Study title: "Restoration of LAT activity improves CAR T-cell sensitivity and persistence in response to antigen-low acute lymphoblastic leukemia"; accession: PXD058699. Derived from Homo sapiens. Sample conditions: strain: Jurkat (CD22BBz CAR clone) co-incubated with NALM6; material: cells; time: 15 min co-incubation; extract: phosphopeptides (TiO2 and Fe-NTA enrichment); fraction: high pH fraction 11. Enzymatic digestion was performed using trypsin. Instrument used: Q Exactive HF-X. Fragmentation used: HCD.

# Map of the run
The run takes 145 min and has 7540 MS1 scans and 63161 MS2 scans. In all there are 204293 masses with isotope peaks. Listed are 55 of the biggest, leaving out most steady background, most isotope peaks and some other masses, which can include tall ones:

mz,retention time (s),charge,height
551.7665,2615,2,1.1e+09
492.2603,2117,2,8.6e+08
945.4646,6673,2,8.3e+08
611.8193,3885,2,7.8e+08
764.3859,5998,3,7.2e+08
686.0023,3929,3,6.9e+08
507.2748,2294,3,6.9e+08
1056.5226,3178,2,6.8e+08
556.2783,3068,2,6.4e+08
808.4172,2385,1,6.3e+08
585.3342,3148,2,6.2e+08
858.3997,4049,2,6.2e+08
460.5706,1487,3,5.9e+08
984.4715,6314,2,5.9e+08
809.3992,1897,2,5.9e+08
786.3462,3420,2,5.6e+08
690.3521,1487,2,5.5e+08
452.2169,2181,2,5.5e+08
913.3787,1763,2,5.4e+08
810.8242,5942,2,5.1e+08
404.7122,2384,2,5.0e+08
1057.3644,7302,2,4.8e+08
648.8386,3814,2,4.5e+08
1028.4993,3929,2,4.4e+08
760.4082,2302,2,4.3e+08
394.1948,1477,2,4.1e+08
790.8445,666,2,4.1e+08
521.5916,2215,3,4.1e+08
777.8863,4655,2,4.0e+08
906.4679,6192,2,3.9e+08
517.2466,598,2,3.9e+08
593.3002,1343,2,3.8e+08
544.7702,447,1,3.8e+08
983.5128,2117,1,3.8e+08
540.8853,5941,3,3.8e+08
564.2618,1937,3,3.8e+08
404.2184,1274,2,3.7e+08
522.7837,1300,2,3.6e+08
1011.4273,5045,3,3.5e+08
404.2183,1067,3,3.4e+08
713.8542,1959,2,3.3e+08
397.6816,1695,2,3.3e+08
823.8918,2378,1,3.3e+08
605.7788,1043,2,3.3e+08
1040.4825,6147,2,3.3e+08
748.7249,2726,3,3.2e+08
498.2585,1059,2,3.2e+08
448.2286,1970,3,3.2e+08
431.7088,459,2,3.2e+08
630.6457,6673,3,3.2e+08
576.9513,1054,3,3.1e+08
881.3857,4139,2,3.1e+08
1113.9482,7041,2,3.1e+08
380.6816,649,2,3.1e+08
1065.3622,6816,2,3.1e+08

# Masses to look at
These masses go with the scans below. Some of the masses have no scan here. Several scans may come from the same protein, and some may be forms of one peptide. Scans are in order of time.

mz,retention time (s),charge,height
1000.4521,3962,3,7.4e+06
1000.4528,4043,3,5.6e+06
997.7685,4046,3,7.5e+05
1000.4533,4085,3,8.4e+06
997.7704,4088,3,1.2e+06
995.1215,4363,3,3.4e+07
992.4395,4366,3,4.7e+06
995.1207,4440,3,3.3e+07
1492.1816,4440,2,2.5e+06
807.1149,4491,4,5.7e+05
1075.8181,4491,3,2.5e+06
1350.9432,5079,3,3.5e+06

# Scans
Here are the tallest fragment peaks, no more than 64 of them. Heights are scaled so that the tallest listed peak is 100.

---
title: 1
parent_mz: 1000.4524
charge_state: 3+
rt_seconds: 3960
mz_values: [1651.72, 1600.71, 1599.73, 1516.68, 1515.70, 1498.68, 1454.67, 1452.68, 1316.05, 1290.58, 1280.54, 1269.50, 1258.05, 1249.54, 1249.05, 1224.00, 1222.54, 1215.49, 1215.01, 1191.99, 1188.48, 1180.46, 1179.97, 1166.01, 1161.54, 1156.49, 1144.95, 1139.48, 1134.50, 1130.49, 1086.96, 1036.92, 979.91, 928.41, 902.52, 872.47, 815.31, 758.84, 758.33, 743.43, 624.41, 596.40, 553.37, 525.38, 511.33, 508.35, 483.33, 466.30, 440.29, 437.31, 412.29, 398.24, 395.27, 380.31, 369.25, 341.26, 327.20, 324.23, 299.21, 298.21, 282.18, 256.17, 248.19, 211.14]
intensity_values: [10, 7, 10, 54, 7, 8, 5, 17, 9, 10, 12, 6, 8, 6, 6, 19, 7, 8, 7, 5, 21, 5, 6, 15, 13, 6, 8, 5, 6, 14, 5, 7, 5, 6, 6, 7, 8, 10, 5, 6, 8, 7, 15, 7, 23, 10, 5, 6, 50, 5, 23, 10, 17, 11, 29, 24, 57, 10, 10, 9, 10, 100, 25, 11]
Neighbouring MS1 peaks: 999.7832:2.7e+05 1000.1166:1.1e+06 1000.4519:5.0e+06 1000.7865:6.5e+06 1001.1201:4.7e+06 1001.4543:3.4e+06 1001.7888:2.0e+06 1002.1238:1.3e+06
Match: LAALALASSENSSST(ph)PEEC(cam)EEM(ox)SEK(+4)PK(+4)
How sure: toss-up
Close rivals: LAALALASSENS(ph)SSTPEEC(cam)EEM(ox)SEK(+4)PK(+4) [long shot]; LAALALASSENSS(ph)STPEEC(cam)EEM(ox)SEK(+4)PK(+4) [long shot]; LAALALASSENSSS(ph)TPEEC(cam)EEM(ox)SEK(+4)PK(+4) [long shot]
The doubt is over which residue is modified.
From: Nucleolar protein 56 (NOP56, O00567)
Fragment assignments for the first candidate:
248.19,y2
256.17,b3
298.21,int. LAL
327.20,int. AALA
341.26,a4
369.25,b4
380.31,y3
412.29,a5
440.29,b5
525.38,a6
553.37,b6
624.41,b7
758.84,y12²⁺
872.47,y7
1036.92,y17²⁺
1139.48,y20-H3PO4²⁺
1144.95,y19²⁺
1161.54,y9
1188.48,y20²⁺
1191.99,y21-CH4SO²⁺
1215.49,y21-NH3²⁺
1224.00,y21²⁺
1280.54,y22²⁺
1290.58,y10
1316.05,y23²⁺
1452.68,y12-CH4SO
1498.68,y12-H2O
1516.68,y12
1599.73,y13-H3PO4

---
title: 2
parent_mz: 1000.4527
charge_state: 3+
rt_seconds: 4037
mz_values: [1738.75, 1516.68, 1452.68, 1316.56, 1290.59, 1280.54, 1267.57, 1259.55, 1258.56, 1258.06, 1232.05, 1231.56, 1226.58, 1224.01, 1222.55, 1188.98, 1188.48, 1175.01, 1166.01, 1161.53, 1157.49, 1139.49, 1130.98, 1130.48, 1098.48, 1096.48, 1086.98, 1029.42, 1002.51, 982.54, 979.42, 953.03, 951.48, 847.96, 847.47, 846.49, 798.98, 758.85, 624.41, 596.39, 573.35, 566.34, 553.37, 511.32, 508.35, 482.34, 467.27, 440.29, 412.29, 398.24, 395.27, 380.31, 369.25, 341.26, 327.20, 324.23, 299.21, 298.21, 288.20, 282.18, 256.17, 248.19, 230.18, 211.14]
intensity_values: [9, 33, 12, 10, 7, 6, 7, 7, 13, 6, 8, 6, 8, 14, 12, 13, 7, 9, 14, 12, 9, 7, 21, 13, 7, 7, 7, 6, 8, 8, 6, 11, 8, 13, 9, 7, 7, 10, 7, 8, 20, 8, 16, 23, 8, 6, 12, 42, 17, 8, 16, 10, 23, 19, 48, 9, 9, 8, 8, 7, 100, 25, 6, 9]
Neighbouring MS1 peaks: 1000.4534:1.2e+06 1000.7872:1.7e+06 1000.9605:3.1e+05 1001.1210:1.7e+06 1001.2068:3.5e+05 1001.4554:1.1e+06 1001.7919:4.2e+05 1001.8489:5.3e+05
Match: LAALALASSENSSST(ph)PEEC(cam)EEM(ox)SEK(+4)PK(+4)
How sure: long shot
Close rivals: LAALALASSENSS(ph)STPEEC(cam)EEM(ox)SEK(+4)PK(+4) [long shot]; LAALALASSENS(ph)SSTPEEC(cam)EEM(ox)SEK(+4)PK(+4) [long shot]; LAALALASSENSSS(ph)TPEEC(cam)EEM(ox)SEK(+4)PK(+4) [long shot]
The doubt is over which residue is modified.
From: Nucleolar protein 56 (NOP56, O00567), if the peptide is right
Fragment assignments for the first candidate:
230.18,y2-H2O
248.19,y2
256.17,b3
298.21,int. LAL
327.20,int. AALA
341.26,a4
369.25,b4
380.31,y3
412.29,a5
440.29,b5
553.37,b6
596.39,y5
624.41,b7
758.85,y12²⁺
1139.49,y20-H3PO4²⁺
1161.53,y9
1175.01,y21-H3PO4²⁺
1188.48,y20²⁺
1188.98,y20²⁺ iso1
1224.01,y21²⁺
1226.58,y10-CH4SO
1231.56,y22-H3PO4²⁺
1280.54,y22²⁺
1290.59,y10
1452.68,y12-CH4SO
1516.68,y12

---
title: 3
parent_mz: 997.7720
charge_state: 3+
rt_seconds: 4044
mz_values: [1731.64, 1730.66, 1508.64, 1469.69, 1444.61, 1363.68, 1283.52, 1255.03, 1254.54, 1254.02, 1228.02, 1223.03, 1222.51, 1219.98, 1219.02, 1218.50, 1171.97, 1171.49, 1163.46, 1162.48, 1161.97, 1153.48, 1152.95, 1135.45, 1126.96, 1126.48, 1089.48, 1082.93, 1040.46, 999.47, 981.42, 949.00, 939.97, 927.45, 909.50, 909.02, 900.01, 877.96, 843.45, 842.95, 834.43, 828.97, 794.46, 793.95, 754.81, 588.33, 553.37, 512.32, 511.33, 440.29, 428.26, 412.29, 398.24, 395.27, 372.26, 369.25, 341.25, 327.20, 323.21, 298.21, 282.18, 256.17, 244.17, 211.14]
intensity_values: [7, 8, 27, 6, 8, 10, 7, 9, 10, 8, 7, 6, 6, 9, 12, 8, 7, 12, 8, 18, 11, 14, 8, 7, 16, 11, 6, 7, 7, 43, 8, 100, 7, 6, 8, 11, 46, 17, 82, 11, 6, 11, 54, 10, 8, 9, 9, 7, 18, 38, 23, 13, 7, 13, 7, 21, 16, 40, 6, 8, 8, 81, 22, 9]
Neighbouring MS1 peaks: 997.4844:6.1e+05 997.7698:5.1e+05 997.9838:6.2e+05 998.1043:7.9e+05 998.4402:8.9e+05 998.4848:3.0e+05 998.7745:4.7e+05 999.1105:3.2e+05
Match: LAALALASSENSSST(ph)PEEC(cam)EEM(ox)SEKPK
How sure: long shot
Close rivals: LAALALAS(ph)SENSSSTPEEC(cam)EEM(ox)SEKPK [long shot]; LAALALASSENSSS(ph)TPEEC(cam)EEM(ox)SEKPK [long shot]; LAALALASSENSS(ph)STPEEC(cam)EEM(ox)SEKPK [long shot]
The doubt is over which residue is modified.
From: Nucleolar protein 56 (NOP56, O00567), if the peptide is right
Fragment assignments for the first candidate:
244.17,y2
256.17,b3
298.21,int. LAL
327.20,int. AALA
341.25,a4
369.25,b4
372.26,y3
412.29,a5
440.29,b5
553.37,b6
588.33,y5
754.81,y12²⁺
909.50,b10-H2O
1089.48,y9-CH4SO
1135.45,y20-H3PO4²⁺
1153.48,y9
1219.98,y21²⁺
1508.64,y12

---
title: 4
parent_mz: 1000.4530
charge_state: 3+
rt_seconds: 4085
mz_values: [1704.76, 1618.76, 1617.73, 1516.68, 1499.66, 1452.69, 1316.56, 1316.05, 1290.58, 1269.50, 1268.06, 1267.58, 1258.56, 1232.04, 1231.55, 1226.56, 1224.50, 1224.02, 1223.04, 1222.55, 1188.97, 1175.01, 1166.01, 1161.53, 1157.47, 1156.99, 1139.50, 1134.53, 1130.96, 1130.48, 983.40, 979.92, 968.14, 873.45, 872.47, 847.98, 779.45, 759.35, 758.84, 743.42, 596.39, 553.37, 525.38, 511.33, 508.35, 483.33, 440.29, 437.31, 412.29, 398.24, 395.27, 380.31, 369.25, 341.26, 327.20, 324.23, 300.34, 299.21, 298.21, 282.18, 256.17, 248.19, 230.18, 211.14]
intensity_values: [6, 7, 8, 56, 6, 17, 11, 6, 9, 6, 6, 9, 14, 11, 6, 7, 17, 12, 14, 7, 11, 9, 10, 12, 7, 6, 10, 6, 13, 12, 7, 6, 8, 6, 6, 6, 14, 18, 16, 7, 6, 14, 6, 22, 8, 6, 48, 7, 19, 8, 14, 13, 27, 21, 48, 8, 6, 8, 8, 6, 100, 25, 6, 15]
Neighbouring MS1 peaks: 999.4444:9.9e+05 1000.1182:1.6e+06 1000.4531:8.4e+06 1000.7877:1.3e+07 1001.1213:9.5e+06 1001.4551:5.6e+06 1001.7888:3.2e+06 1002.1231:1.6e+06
Match: LAALALAS(ph)SENSSSTPEEC(cam)EEM(ox)SEK(+4)PK(+4)
How sure: long shot
Close rivals: LAALALASS(ph)ENSSSTPEEC(cam)EEM(ox)SEK(+4)PK(+4) [long shot]; LAALALASSENS(ph)SSTPEEC(cam)EEM(ox)SEK(+4)PK(+4) [long shot]; LAALALASSENSS(ph)STPEEC(cam)EEM(ox)SEK(+4)PK(+4) [long shot]
The doubt is over which residue is modified.
From: Nucleolar protein 56 (NOP56, O00567)
Fragment assignments for the first candidate:
230.18,y2-H2O
248.19,y2
256.17,b3
298.21,int. LAL
327.20,int. AALA
341.26,a4
369.25,b4
380.31,y3
412.29,a5
440.29,b5
525.38,a6
553.37,b6
596.39,y5
743.42,y6
758.84,y12²⁺
759.35,y12²⁺ iso1
872.47,y7
1139.50,y20-H3PO4²⁺
1161.53,y9
1175.01,y21-H3PO4²⁺
1231.55,y22-H3PO4²⁺
1232.04,y22-H3PO4²⁺ iso1
1290.58,y10
1316.05,y23²⁺
1316.56,y23²⁺ iso1
1499.66,y12-NH3
1516.68,y12
1617.73,y13
1704.76,y14

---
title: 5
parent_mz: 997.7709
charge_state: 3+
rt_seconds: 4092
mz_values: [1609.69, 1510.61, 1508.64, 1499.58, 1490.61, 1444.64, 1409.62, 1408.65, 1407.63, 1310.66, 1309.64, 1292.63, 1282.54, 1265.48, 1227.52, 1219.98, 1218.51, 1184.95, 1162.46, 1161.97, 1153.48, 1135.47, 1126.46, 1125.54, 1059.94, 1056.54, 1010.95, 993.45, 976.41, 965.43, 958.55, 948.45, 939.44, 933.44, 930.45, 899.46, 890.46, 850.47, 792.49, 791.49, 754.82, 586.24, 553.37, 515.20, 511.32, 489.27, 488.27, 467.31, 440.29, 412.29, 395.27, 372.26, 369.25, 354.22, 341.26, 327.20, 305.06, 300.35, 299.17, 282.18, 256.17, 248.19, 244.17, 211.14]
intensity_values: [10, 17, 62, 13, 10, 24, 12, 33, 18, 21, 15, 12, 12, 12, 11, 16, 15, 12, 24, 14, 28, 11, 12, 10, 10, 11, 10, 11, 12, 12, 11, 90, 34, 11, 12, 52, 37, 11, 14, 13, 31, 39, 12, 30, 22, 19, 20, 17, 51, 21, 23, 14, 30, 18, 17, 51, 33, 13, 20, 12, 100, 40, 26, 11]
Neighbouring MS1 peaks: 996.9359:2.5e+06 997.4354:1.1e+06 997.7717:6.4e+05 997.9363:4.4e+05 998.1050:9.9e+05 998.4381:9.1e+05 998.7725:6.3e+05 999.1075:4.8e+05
Match: LAALALAS(ph)SENSSSTPEEC(cam)EEM(ox)SEKPK
How sure: long shot
Close rivals: LAALALASSENS(ph)SSTPEEC(cam)EEM(ox)SEKPK [long shot]; LAALALASS(ph)ENSSSTPEEC(cam)EEM(ox)SEKPK [long shot]; LAALALASSENSS(ph)STPEEC(cam)EEM(ox)SEKPK [long shot]
The doubt is over which residue is modified.
From: Nucleolar protein 56 (NOP56, O00567), if the peptide is right
Fragment assignments for the first candidate:
244.17,y2
256.17,b3
327.20,int. AALA
341.26,a4
369.25,b4
372.26,y3
412.29,a5
440.29,b5
553.37,b6
754.82,y12²⁺
993.45,y8
1135.47,y9-H2O
1153.48,y9
1219.98,y21²⁺
1227.52,y22-H3PO4²⁺
1282.54,y10
1490.61,y12-H2O
1508.64,y12
1609.69,y13

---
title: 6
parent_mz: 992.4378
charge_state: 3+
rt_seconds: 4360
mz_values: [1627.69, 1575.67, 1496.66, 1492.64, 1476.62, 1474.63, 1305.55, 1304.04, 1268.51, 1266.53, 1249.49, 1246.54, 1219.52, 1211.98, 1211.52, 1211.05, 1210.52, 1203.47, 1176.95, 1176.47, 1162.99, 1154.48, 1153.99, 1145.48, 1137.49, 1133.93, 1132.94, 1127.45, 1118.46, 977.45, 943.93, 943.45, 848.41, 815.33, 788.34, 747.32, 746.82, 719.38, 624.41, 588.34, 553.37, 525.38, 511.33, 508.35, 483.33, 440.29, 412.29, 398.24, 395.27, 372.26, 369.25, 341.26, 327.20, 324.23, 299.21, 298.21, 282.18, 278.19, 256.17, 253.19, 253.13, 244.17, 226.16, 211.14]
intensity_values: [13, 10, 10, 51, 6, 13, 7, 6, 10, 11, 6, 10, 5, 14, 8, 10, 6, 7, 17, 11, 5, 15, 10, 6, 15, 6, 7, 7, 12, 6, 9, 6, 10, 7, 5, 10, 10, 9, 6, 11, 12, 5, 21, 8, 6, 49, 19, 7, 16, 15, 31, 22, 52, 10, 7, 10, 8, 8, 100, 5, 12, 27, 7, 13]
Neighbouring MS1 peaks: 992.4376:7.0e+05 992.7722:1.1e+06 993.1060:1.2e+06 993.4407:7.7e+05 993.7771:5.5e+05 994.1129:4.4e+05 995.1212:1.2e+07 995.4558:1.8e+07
Match: LAALALASSENSSST(ph)PEEC(cam)EEMSEKPK
How sure: likely
Close rivals: none
From: Nucleolar protein 56 (NOP56, O00567), if the peptide is right
Fragment assignments:
226.16,y2-H2O
244.17,y2
256.17,b3
298.21,int. LAL
327.20,int. AALA
341.26,a4
369.25,b4
372.26,y3
412.29,a5
440.29,b5
525.38,a6
553.37,b6
588.34,y5
624.41,b7
719.38,y6
746.82,y12²⁺
747.32,y12²⁺ iso1
788.34,y13-H3PO4²⁺
848.41,y7
977.45,y8
1127.45,y20-H3PO4²⁺
1132.94,y19²⁺
1137.49,y9
1162.99,y21-H3PO4²⁺
1176.47,y20²⁺
1203.47,y21-NH3²⁺
1211.98,y21²⁺
1219.52,y22-H3PO4²⁺
1266.53,y10
1268.51,y22²⁺
1304.04,y23²⁺
1474.63,y12-H2O
1492.64,y12
1575.67,y13-H3PO4

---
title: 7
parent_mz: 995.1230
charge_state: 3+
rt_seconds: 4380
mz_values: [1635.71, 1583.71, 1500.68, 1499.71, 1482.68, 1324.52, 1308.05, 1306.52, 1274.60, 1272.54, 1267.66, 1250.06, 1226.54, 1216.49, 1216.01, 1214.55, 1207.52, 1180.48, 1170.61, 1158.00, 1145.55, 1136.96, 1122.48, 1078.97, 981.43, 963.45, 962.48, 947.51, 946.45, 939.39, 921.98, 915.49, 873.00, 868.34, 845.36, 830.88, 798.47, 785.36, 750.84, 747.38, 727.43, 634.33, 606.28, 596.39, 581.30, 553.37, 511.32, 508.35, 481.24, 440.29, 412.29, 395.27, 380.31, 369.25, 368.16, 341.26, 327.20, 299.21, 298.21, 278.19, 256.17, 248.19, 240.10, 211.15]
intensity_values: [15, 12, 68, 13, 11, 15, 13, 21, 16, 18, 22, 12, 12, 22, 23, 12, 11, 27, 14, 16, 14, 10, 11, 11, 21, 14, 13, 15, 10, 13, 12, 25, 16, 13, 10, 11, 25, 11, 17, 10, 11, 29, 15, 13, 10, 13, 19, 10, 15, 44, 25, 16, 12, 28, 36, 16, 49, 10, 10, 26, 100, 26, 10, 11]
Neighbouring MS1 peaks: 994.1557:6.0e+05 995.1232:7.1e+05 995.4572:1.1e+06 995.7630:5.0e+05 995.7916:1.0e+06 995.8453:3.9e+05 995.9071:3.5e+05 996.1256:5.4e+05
Match: LAALALASSENSSST(ph)PEEC(cam)EEMSEK(+4)PK(+4)
How sure: long shot
Close rivals: LAALALASSENSS(ph)STPEEC(cam)EEMSEK(+4)PK(+4) [long shot]; LAALALASSENS(ph)SSTPEEC(cam)EEMSEK(+4)PK(+4) [long shot]; LAALALASS(ph)ENSSSTPEEC(cam)EEMSEK(+4)PK(+4) [long shot]
The doubt is over which residue is modified.
From: Nucleolar protein 56 (NOP56, O00567), if the peptide is right
Fragment assignments for the first candidate:
248.19,y2
256.17,b3
298.21,int. LAL
327.20,int. AALA
341.26,a4
369.25,b4
380.31,y3
412.29,a5
440.29,b5
553.37,b6
596.39,y5
727.43,y6
750.84,y12²⁺
798.47,b9
1136.96,y19²⁺
1145.55,y9
1180.48,y20²⁺
1216.01,y21²⁺
1272.54,y22²⁺
1274.60,y10
1308.05,y23²⁺
1482.68,y12-H2O
1500.68,y12
1583.71,y13-H3PO4

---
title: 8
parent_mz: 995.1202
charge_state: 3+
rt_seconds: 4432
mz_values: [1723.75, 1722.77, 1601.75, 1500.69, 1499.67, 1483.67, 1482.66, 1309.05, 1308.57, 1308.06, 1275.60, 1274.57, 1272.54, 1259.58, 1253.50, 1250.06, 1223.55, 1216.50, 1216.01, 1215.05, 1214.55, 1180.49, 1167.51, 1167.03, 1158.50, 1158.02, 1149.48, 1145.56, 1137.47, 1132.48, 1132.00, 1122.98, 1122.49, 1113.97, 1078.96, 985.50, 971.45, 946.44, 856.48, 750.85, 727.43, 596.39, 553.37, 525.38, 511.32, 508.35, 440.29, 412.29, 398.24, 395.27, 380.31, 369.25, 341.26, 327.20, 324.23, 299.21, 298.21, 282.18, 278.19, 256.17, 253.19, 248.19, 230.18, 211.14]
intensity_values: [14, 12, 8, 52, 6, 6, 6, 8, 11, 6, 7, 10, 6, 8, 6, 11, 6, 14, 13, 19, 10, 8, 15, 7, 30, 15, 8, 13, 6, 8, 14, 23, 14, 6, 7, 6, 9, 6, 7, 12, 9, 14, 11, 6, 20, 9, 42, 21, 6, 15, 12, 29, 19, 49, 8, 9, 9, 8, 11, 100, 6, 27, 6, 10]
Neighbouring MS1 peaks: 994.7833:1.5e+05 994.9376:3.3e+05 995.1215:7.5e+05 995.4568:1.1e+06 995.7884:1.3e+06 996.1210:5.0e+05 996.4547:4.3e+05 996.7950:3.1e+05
Match: LAALALAS(ph)SENSSSTPEEC(cam)EEMSEK(+4)PK(+4)
How sure: long shot
Close rivals: LAALALASSENS(ph)SSTPEEC(cam)EEMSEK(+4)PK(+4) [long shot]; LAALALASSENSS(ph)STPEEC(cam)EEMSEK(+4)PK(+4) [long shot]; LAALALASS(ph)ENSSSTPEEC(cam)EEMSEK(+4)PK(+4) [long shot]
The doubt is over which residue is modified.
From: Nucleolar protein 56 (NOP56, O00567), if the peptide is right
Fragment assignments for the first candidate:
230.18,y2-H2O
248.19,y2
256.17,b3
298.21,int. LAL
327.20,int. AALA
341.26,a4
369.25,b4
380.31,y3
412.29,a5
440.29,b5
525.38,a6
553.37,b6
596.39,y5
727.43,y6
750.85,y12²⁺
856.48,y7
985.50,y8
1145.56,y9
1180.49,y20²⁺
1216.01,y21²⁺
1223.55,y22-H3PO4²⁺
1272.54,y22²⁺
1274.57,y10
1308.06,y23²⁺
1482.66,y12-H2O
1483.67,b15
1500.69,y12
1601.75,y13

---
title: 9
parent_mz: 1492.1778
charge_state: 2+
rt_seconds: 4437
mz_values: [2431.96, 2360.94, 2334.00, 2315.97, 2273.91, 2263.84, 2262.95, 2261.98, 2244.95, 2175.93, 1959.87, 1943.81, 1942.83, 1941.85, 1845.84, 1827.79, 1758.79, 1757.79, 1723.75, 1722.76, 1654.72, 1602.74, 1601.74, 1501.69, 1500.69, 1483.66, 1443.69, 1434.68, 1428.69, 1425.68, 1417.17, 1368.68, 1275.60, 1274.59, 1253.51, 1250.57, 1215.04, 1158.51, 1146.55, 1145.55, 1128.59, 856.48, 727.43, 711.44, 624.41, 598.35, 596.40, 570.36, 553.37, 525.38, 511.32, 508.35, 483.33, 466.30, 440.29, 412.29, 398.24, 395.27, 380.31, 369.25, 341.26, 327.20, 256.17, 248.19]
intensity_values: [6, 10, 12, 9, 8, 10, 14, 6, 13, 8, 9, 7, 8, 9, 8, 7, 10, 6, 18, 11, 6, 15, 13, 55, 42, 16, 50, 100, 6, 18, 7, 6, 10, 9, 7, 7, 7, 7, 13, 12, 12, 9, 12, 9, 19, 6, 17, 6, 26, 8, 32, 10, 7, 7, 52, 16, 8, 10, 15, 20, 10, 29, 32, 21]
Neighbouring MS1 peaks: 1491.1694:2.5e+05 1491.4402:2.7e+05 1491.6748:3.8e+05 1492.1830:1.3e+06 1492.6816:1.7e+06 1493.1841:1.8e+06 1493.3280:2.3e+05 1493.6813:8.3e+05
Match: LAALALASSENSSS(ph)TPEEC(cam)EEMSEK(+4)PK(+4)
How sure: toss-up
Close rivals: LAALALASSENSS(ph)STPEEC(cam)EEMSEK(+4)PK(+4) [long shot]; LAALALASSENSSST(ph)PEEC(cam)EEMSEK(+4)PK(+4) [long shot]; LAALALASSENS(ph)SSTPEEC(cam)EEMSEK(+4)PK(+4) [long shot]
The doubt is over which residue is modified.
From: Nucleolar protein 56 (NOP56, O00567)
Fragment assignments for the first candidate:
248.19,y2
256.17,b3
327.20,int. AALA
341.26,a4
369.25,b4
380.31,y3
412.29,a5
440.29,b5
525.38,a6
553.37,b6
596.40,y5
624.41,b7
711.44,b8
727.43,y6
856.48,y7
1128.59,b12
1145.55,y9
1146.55,y9 iso1
1274.59,y10
1275.60,y10 iso1
1483.66,b15
1500.69,y12
1501.69,y12 iso1
1601.74,y13
1602.74,y13 iso1
1757.79,y15-H3PO4
1758.79,y15-H3PO4 iso1
2261.98,y20-H3PO4

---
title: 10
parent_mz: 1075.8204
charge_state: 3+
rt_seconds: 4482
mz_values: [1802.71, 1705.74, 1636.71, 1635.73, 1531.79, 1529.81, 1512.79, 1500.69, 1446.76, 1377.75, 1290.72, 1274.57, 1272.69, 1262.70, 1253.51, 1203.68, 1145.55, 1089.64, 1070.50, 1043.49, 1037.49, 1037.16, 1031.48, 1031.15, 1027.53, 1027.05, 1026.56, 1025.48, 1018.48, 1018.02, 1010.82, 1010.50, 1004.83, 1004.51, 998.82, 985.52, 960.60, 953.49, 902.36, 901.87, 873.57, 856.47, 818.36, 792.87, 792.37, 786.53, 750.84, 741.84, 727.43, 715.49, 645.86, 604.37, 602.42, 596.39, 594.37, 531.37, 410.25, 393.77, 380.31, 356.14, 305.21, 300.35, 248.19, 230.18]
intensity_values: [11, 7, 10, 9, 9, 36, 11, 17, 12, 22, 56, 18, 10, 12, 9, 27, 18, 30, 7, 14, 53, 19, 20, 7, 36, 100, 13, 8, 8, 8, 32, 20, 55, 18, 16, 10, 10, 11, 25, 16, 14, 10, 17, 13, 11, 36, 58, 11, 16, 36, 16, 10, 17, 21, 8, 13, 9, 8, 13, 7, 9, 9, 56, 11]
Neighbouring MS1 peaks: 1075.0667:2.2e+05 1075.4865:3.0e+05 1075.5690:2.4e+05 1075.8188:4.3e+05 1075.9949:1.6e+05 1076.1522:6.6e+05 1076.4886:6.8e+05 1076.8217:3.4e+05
Match: R(+6)LAALALASSENSSS(ph)T(ph)PEEC(cam)EEMSEK(+4)PK(+4)
How sure: very likely
Close rivals: R(+6)LAALALASSENSS(ph)ST(ph)PEEC(cam)EEMSEK(+4)PK(+4) [long shot]
The doubt is over which residue is modified.
From: Nucleolar protein 56 (NOP56, O00567)
Fragment assignments for the first candidate:
230.18,y2-H2O
248.19,y2
356.14,int. PEE
380.31,y3
393.77,b8²⁺
531.37,b5
596.39,y5
602.42,b6
645.86,b13²⁺
715.49,b7
727.43,y6
741.84,y12-H2O²⁺
750.84,y12²⁺
786.53,b8
792.37,y13-H3PO4²⁺
792.87,y13-H3PO4²⁺ iso1
856.47,y7
873.57,b9
960.60,b10
985.52,y8
1089.64,b11
1145.55,y9
1203.68,b12
1272.69,b13-H2O
1274.57,y10
1290.72,b13
1377.75,b14
1446.76,b15-H3PO4
1500.69,y12

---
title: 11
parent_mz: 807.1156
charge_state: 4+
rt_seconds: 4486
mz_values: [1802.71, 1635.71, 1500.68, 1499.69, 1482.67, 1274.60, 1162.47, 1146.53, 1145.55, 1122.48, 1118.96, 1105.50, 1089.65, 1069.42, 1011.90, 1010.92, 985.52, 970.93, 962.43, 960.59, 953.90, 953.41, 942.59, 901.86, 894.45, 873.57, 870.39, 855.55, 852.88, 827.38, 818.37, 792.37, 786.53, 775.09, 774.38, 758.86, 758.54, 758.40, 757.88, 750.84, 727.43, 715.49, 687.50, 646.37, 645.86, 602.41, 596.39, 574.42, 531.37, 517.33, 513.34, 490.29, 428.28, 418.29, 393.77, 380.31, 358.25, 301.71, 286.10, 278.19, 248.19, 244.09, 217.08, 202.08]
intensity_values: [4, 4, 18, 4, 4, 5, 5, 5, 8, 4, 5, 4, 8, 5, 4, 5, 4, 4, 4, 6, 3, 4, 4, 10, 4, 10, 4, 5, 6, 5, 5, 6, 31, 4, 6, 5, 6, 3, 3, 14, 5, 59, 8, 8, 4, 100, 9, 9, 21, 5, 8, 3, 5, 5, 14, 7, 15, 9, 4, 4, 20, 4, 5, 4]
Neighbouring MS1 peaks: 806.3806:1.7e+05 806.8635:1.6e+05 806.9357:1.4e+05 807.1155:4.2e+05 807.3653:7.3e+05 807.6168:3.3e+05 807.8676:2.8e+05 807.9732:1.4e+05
Match: R(+6)LAALALASSENSS(ph)ST(ph)PEEC(cam)EEMSEK(+4)PK(+4)
How sure: toss-up
Close rivals: R(+6)LAALALASSENSSS(ph)T(ph)PEEC(cam)EEMSEK(+4)PK(+4) [long shot]; R(+6)LAALALASSENS(ph)SST(ph)PEEC(cam)EEMSEK(+4)PK(+4) [long shot]; R(+6)LAALALASSENSS(ph)S(ph)TPEEC(cam)EEMSEK(+4)PK(+4) [long shot]
The doubt is over which residue is modified.
From: Nucleolar protein 56 (NOP56, O00567)
Fragment assignments for the first candidate:
202.08,int. NS
217.08,int. SE
244.09,int. EN
248.19,y2
301.71,b6²⁺
358.25,b7²⁺
380.31,y3
393.77,b8²⁺
418.29,b4
428.28,b9-H2O²⁺
531.37,b5
574.42,a6
596.39,y5
602.41,b6
645.86,b13²⁺
687.50,a7
715.49,b7
727.43,y6
750.84,y12²⁺
758.54,a8
786.53,b8
792.37,y13-H3PO4²⁺
855.55,b9-H2O
873.57,b9
942.59,b10-H2O
960.59,b10
985.52,y8
1089.65,b11
1145.55,y9
1274.60,y10
1482.67,y12-H2O
1500.68,y12

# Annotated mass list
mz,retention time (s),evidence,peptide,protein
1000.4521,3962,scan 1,LAALALASSENSSST(ph)PEEC(cam)EEM(ox)SEK(+4)PK(+4) (site uncertain),NOP56
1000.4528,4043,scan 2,LAALALASSENSSST(ph)PEEC(cam)EEM(ox)SEK(+4)PK(+4) (only a guess),"NOP56, if the peptide is right"
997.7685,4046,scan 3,LAALALASSENSSST(ph)PEEC(cam)EEM(ox)SEKPK (only a guess),"NOP56, if the peptide is right"
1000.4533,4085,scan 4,LAALALAS(ph)SENSSSTPEEC(cam)EEM(ox)SEK(+4)PK(+4) (site uncertain),NOP56
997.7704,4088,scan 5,LAALALAS(ph)SENSSSTPEEC(cam)EEM(ox)SEKPK (only a guess),"NOP56, if the peptide is right"
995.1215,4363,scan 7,LAALALASSENSSST(ph)PEEC(cam)EEMSEK(+4)PK(+4) (only a guess),"NOP56, if the peptide is right"
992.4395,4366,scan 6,LAALALASSENSSST(ph)PEEC(cam)EEMSEKPK (uncertain),"NOP56, if the peptide is right"
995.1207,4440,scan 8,LAALALAS(ph)SENSSSTPEEC(cam)EEMSEK(+4)PK(+4) (only a guess),"NOP56, if the peptide is right"
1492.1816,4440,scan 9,LAALALASSENSSS(ph)TPEEC(cam)EEMSEK(+4)PK(+4) (site uncertain),NOP56
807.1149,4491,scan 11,R(+6)LAALALASSENSS(ph)ST(ph)PEEC(cam)EEMSEK(+4)PK(+4) (site uncertain),NOP56
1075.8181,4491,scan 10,R(+6)LAALALASSENSSS(ph)T(ph)PEEC(cam)EEMSEK(+4)PK(+4) (site uncertain),NOP56
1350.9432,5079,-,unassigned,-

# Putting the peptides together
- Scans 1, 4, 9, 10 and 11: 2 peptides of Nucleolar protein 56 (NOP56, O00567). These scans cover residues 453-480 of its 594 residues. Scans 2, 3, 5, 6, 7 and 8 may belong here too.